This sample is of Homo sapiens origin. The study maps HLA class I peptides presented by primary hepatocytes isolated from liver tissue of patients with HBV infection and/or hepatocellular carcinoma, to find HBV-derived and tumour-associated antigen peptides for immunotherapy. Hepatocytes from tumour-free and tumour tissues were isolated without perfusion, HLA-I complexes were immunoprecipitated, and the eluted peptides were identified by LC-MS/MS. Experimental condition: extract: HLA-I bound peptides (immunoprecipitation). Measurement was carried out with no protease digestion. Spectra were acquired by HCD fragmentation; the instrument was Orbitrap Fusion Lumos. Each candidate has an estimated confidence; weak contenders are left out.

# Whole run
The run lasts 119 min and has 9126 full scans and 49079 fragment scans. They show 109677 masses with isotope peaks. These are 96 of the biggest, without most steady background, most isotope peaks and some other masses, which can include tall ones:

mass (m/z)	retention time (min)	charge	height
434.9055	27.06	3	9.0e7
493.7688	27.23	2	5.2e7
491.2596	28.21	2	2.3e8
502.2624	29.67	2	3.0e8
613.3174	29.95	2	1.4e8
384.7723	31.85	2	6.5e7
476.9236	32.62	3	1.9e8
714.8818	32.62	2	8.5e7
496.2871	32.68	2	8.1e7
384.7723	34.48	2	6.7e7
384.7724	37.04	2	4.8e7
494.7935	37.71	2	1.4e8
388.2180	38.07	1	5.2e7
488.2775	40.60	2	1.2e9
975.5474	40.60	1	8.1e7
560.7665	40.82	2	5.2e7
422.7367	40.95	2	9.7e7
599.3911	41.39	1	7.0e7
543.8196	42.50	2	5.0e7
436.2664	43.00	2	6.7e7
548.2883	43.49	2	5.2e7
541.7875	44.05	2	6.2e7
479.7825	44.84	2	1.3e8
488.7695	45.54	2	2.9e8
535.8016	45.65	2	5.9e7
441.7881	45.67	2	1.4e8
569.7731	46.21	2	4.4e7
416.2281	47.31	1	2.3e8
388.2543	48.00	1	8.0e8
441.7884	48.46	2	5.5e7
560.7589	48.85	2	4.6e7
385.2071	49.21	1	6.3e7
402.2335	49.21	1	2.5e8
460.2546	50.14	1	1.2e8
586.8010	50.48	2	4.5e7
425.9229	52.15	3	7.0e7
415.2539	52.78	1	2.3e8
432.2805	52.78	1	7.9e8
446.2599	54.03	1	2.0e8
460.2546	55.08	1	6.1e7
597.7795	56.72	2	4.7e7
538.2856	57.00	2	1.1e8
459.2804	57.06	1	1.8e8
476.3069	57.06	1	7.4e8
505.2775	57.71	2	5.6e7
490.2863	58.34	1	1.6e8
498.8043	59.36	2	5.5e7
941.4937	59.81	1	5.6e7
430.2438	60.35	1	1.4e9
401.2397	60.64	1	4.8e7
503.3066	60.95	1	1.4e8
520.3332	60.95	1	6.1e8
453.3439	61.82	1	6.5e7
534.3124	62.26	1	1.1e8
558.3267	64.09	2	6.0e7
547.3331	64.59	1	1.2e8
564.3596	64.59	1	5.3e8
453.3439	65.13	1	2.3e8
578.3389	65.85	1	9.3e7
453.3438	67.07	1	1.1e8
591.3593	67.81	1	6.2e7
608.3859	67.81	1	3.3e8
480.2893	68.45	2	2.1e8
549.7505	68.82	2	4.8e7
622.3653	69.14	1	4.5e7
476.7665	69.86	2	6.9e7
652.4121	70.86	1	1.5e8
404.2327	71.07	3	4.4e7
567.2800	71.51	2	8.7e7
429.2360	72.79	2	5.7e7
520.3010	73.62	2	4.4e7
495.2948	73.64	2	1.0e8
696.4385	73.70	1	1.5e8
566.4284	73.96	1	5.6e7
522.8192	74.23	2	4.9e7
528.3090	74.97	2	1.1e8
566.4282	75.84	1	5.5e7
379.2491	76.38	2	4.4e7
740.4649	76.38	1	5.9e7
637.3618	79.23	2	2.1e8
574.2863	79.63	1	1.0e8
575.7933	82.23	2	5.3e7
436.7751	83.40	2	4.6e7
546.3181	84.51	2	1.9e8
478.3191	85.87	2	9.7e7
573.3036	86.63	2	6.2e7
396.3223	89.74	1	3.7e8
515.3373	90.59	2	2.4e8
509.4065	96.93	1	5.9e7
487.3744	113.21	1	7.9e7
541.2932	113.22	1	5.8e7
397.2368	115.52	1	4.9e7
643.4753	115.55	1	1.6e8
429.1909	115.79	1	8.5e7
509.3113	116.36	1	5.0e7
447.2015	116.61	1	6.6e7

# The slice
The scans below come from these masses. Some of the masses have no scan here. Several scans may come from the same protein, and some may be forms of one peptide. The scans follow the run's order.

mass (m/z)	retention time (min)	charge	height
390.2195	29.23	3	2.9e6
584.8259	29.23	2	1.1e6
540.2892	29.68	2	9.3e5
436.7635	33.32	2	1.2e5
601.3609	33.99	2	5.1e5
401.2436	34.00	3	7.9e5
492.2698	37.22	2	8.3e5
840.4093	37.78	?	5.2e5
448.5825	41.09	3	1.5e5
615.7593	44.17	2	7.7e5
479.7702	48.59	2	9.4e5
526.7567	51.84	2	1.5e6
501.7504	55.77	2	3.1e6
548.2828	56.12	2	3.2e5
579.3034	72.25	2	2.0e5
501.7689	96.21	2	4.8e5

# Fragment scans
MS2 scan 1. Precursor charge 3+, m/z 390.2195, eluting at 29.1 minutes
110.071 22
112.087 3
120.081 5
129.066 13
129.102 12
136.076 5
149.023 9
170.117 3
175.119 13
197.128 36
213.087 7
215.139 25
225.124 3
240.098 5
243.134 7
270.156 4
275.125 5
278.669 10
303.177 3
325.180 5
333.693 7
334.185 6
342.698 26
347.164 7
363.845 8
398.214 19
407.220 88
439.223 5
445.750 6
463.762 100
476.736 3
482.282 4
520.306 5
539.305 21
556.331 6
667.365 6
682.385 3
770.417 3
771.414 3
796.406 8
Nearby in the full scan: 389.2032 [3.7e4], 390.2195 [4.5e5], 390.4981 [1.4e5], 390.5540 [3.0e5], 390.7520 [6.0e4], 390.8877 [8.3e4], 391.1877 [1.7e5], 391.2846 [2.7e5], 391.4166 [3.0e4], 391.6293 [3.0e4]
Fragment assignments: 175.119: y1 +R; 303.177: y2 +Q; 556.331: y4 +PR; 278.669: y4^2; 342.698: y5^2 +Q; 407.220: y6^2 +E; 463.762: y7^2 +I; 520.306: y8^2 +I; 243.134: b2 +EI; 539.305: y4-NH3; 270.156: y4-NH3^2; 667.365: y5-NH3; 334.185: y5-NH3^2; 796.406: y6-NH3; 398.214: y6-H2O^2; 225.124: b2-H2O; 215.139: a2; 112.087: imm. R-NH3
Proposed peptide: EIIEQPRQR
Reliability: secure
Source protein: Proto-oncogene c-Rel (REL, Q04864)

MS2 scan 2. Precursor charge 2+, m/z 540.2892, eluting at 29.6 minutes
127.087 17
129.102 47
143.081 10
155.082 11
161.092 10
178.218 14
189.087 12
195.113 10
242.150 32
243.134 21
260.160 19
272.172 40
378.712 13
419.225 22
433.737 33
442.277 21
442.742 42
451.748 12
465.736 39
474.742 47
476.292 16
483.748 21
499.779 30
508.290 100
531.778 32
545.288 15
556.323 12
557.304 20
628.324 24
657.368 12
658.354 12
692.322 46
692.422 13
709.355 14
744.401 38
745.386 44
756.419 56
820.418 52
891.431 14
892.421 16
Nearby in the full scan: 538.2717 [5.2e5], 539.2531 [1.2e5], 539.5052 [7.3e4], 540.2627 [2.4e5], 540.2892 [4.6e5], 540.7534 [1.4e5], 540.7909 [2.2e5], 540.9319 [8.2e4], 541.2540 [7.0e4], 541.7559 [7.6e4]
Fragment assignments: nothing assigned
Proposed peptide: unassigned

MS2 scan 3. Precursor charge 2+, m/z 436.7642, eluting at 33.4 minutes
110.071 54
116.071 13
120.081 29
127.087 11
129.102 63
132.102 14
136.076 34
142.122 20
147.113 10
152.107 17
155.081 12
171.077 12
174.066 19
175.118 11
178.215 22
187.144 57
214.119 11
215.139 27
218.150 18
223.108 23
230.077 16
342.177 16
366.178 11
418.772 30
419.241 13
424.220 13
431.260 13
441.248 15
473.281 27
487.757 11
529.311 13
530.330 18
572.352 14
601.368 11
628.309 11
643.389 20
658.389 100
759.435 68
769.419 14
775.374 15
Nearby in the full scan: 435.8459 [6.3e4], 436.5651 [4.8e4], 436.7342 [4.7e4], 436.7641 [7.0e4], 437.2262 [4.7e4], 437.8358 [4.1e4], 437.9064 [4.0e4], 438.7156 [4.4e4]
Fragment assignments: 147.113: y1 +K; 218.150: y2 +A; 431.260: y4 +NV; 530.330: y5 +V; 601.368: y6 +A; 658.389: y7 +G; 759.435: y8 +T; 215.139: b2 +LT; 129.102: y1-H2O; 187.144: a2; 342.177: internal GAVN
Proposed peptide: LTGAVNVAK
Reliability: secure
Source protein: Perilipin-4 (PLIN4, Q96Q06)

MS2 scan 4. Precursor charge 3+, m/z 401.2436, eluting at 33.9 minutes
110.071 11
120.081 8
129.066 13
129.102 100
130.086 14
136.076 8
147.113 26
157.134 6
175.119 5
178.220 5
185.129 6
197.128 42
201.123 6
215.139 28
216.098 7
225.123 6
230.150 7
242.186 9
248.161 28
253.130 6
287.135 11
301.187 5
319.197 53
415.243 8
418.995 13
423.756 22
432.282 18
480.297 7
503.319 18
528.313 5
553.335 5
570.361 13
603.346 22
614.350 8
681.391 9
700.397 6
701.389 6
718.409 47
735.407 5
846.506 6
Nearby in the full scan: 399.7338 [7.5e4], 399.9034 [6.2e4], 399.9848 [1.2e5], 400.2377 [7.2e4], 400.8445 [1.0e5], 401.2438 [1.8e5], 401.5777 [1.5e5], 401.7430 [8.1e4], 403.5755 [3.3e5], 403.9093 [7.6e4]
Fragment assignments: 147.113: y1 +K; 248.161: y2 +T; 319.197: y3 +A; 432.282: y4 +I; 503.319: y5 +A; 718.409: y7 +SQ; 846.506: y8 +K; 423.756: y8^2; 480.297: y9^2 +I; 528.313: b10^2; 129.102: y1-H2O; 130.086: y1-NH3; 230.150: y2-H2O; 301.187: y3-H2O; 614.350: y6-NH3; 700.397: y7-H2O; 701.389: y7-NH3; 415.243: y8-NH3^2; 225.123: b2-H2O; 553.335: b5-H2O; 681.391: b6-H2O; 215.139: a2; 157.134: internal AI-CO; 185.129: internal AI; 216.098: internal SQ; 242.186: internal IK; 287.135: internal SQA
Proposed peptide: EIIKSQAIATK
Reliability: secure
Source protein: Apolipoprotein B-100 (APOB, P04114)

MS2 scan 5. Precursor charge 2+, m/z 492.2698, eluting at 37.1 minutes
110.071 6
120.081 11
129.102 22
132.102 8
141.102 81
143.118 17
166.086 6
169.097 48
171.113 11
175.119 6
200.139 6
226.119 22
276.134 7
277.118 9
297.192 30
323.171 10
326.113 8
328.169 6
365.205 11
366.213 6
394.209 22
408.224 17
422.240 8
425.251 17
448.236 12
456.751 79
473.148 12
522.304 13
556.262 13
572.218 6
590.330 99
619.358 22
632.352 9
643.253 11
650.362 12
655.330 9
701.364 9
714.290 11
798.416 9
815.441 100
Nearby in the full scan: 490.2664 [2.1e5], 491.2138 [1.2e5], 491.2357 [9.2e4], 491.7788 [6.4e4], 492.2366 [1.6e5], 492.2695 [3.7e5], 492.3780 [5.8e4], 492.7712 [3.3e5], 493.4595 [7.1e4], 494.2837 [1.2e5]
Fragment assignments: 166.086: y1 +F; 422.240: y3 +KQ; 590.330: y5 +PA; 815.441: y7 +PQ; 408.224: y7^2; 456.751: y8^2 +P; 169.097: b2 +AP; 394.209: b4 +PQ; 276.134: y2-H2O; 277.118: y2-NH3; 701.364: y6-NH3; 798.416: y7-NH3; 448.236: y8-NH3^2; 141.102: a2; 366.213: a4; 200.139: internal AK; 226.119: internal PQ; 297.192: internal PAK; 323.171: internal PPQ; 425.251: internal QPAK; 522.304: internal PQPAK; 619.358: internal PPQPAK; 650.362: internal PQPAKQ; 120.081: imm. F
Proposed peptide: APPQPAKQF
Reliability: secure
Source protein: Calcipressin-2 (RCAN2, Q14206)

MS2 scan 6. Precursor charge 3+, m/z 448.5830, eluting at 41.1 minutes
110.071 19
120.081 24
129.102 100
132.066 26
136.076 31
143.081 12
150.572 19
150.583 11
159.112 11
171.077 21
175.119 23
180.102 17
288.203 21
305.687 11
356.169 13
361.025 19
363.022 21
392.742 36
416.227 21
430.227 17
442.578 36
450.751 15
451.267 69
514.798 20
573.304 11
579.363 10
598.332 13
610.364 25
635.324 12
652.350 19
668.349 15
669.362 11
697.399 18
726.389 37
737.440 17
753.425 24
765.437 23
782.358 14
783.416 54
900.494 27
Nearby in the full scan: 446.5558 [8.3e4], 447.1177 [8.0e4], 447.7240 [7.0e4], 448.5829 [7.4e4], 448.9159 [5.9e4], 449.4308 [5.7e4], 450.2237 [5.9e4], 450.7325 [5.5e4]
Fragment assignments: 175.119: y1 +R; 288.203: y2 +L; 451.267: y3 +Y; 579.363: y4 +K; 753.425: y6 +SS; 900.494: y7 +F; 450.751: y7^2; 514.798: y8^2 +K; 573.304: b5-H2O; 442.578: precursor-H2O^3; 120.081: imm. F; 136.076: imm. Y
Proposed peptide: ESVKFSSKYLR
Reliability: secure
Source protein: Apolipoprotein B-100 (APOB, P04114)

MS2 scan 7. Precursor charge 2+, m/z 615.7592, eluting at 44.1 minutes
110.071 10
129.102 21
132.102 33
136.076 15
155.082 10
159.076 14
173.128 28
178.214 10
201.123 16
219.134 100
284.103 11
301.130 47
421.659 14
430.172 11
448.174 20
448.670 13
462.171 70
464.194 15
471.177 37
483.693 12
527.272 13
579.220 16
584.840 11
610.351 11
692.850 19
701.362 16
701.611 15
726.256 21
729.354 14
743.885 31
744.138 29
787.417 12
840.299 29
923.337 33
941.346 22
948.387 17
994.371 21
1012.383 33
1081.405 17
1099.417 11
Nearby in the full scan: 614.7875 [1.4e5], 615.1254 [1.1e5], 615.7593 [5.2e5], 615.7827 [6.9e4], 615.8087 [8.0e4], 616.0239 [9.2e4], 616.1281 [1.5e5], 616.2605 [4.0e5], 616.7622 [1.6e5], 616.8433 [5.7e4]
Fragment assignments: 132.102: y1 +L; 219.134: y2 +S; 301.130: b2 +YH; 464.194: b3 +Y; 579.220: b4 +D; 726.256: b5 +M[Oxidation]; 840.299: b6 +N; 941.346: b7 +T; 471.177: b7^2; 1012.383: b8 +A; 1099.417: b9 +S; 201.123: y2-H2O; 923.337: b7-H2O; 462.171: b7-H2O^2; 948.387: b8-CH4SO; 994.371: b8-H2O; 1081.405: b9-H2O; 159.076: internal AS; 110.071: imm. H; 136.076: imm. Y
Proposed peptide: YHYDM[Oxidation]NTASL
Reliability: secure
Source protein: Glucocorticoid receptor (NR3C1, P04150)

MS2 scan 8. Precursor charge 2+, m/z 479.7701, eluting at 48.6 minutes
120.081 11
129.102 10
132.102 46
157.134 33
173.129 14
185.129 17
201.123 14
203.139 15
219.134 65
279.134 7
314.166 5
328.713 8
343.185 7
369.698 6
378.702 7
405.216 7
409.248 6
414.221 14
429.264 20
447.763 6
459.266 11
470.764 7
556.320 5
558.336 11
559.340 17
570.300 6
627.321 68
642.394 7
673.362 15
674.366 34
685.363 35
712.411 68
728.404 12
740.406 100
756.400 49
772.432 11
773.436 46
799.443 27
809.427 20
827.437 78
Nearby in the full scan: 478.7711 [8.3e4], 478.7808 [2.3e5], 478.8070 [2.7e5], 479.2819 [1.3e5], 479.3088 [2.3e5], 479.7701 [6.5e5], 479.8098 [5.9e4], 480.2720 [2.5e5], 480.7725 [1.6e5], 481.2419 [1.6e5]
Fragment assignments: 132.102: y1 +L; 219.134: y2 +S; 570.300: b6; 627.321: b7 +G; 314.166: b7^2; 740.406: b8 +L; 827.437: b9 +S; 414.221: b9^2; 201.123: y2-H2O; 809.427: b9-H2O; 405.216: b9-H2O^2; 712.411: a8; 799.443: a9; 470.764: precursor-H2O^2
Proposed peptide: RPASTGGLSL
Reliability: probable
Source protein: Adaptin ear-binding coat-associated protein 2 (NECAP2, Q9NVZ3)
Probably mixed in: AIVDVVANR, 2+, precursor 478.78. Ions: 185.129: b2; 459.266: y4; 558.336: y5; 673.362: y6; 772.432: y7

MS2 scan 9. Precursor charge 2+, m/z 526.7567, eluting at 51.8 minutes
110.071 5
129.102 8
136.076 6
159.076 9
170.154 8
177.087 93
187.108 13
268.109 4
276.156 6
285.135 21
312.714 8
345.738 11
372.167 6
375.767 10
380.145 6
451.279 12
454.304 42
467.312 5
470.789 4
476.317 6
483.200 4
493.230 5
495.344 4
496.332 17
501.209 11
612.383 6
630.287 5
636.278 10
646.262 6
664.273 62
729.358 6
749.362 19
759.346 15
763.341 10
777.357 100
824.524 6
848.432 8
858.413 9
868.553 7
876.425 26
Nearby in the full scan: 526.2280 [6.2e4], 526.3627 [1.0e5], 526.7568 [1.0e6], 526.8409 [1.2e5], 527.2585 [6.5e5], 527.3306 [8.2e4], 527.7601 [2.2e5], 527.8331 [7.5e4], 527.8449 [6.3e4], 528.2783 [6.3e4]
Fragment assignments: 177.087: y2 +SA; 276.156: y3 +V; 285.135: b2 +FH; 372.167: b3 +S; 501.209: b4 +E; 664.273: b5 +Y; 777.357: b6 +I; 876.425: b7 +V; 159.076: y2-H2O; 483.200: b4-H2O; 646.262: b5-H2O; 759.346: b6-H2O; 858.413: b7-H2O; 636.278: a5; 749.362: a6; 848.432: a7; 187.108: internal VS; 380.145: internal SEY; 493.230: internal SEYI; 110.071: imm. H; 136.076: imm. Y
Proposed peptide: FHSEYIVSA
Reliability: secure
Source protein: Apolipoprotein B-100 (APOB, P04114)

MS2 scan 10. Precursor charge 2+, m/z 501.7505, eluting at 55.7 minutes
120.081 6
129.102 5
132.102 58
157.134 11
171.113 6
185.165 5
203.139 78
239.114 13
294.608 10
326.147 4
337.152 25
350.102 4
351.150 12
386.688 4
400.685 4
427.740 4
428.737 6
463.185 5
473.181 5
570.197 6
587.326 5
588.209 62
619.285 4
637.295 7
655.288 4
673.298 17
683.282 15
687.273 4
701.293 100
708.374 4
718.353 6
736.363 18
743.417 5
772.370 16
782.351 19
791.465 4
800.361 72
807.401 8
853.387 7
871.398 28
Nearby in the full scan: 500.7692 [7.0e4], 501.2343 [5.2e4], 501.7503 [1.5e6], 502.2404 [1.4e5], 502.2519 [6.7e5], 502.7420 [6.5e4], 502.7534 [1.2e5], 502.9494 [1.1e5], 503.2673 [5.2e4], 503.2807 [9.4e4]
Fragment assignments: 132.102: y1 +L; 203.139: y2 +A; 239.114: b2 +TH; 326.147: b3 +S; 473.181: b4 +M[Oxidation]; 588.209: b5 +D; 294.608: b5^2; 701.293: b6 +L; 351.150: b6^2; 800.361: b7 +V; 400.685: b7^2; 871.398: b8 +A; 570.197: b5-H2O; 637.295: b6-CH4SO; 683.282: b6-H2O; 736.363: b7-CH4SO; 782.351: b7-H2O; 807.401: b8-CH4SO; 853.387: b8-H2O; 673.298: a6; 772.370: a7; 171.113: internal VA; 350.102: internal SM[Oxidation]D; 463.185: internal SM[Oxidation]DL
Proposed peptide: THSM[Oxidation]DLVAL
Reliability: secure
Source protein: Peroxisomal N(1)-acetyl-spermine/spermidine oxidase (PAOX, Q6QHF9)

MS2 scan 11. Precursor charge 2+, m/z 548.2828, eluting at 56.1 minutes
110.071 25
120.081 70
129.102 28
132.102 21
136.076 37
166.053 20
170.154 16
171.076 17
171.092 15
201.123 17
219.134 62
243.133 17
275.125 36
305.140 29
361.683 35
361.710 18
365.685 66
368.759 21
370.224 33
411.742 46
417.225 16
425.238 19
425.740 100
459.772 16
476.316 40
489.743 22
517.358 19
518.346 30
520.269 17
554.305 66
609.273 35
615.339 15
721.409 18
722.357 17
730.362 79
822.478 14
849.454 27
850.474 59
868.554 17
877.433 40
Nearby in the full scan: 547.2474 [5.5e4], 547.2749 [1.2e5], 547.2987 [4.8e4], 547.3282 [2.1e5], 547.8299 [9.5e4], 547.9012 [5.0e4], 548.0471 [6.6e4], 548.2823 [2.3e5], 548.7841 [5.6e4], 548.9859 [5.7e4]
Fragment assignments: 219.134: y2 +TV; 275.125: b2 +HH; 615.339: b5 +LIN; 730.362: b6 +D; 365.685: b6^2; 877.433: b7 +F; 489.743: b8^2 +T; 201.123: y2-H2O; 110.071: imm. H; 120.081: imm. F
Proposed peptide: HHLINDFTV
Reliability: secure
Source protein: C-terminal-binding protein 1 (CTBP1, Q13363)

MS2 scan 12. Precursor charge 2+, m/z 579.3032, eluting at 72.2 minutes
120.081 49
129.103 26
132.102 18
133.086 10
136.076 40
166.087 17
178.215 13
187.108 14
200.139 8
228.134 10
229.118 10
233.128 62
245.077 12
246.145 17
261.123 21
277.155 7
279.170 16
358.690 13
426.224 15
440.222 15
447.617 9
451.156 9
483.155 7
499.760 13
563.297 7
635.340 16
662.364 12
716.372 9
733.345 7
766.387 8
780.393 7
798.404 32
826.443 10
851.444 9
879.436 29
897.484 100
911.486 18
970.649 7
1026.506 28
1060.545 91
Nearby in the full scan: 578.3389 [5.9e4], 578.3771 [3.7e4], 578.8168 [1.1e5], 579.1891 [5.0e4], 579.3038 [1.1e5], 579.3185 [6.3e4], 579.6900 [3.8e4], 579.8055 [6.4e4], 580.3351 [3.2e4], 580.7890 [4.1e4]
Fragment assignments: 132.102: y1 +L; 279.170: y2 +F; 826.443: y6; 897.484: y7 +A; 1060.545: y8 +Y; 261.123: b2 +PY; 716.372: b6; 358.690: b6^2; 879.436: b7 +Y; 440.222: b7^2; 1026.506: b8 +F; 233.128: a2; 851.444: a7; 120.081: imm. F; 136.076: imm. Y
Proposed peptide: PYAERVYFL
Reliability: secure
Source protein: CD226 antigen (CD226, Q15762)

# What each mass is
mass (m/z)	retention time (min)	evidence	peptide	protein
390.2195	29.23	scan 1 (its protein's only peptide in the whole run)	EIIEQPRQR	REL (rests on one peptide)
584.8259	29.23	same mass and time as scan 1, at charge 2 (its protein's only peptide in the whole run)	EIIEQPRQR	REL (rests on one peptide)
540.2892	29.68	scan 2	not assigned	-
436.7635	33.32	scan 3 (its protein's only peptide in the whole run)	LTGAVNVAK	PLIN4 (rests on one peptide)
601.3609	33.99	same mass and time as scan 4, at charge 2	EIIKSQAIATK	APOB
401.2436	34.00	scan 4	EIIKSQAIATK	APOB
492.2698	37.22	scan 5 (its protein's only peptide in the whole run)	APPQPAKQF	RCAN2 (rests on one peptide)
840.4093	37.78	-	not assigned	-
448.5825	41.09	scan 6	ESVKFSSKYLR	APOB
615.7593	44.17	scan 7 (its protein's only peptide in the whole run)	YHYDM[Oxidation]NTASL	NR3C1 (rests on one peptide)
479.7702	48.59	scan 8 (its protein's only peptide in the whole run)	RPASTGGLSL	NECAP2 (rests on one peptide)
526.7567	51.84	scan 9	FHSEYIVSA	APOB
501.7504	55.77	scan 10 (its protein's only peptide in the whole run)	THSM[Oxidation]DLVAL	PAOX (rests on one peptide)
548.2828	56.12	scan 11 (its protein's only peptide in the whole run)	HHLINDFTV	CTBP1 (rests on one peptide)
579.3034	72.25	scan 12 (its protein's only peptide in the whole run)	PYAERVYFL	CD226 (rests on one peptide)
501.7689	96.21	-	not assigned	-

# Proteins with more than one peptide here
- Scans 4, 6 and 9: 3 peptides of Apolipoprotein B-100 (APOB, P04114). These scans cover residues 2826-2836, 4421-4429 and 4475-4485 of its 4563 residues.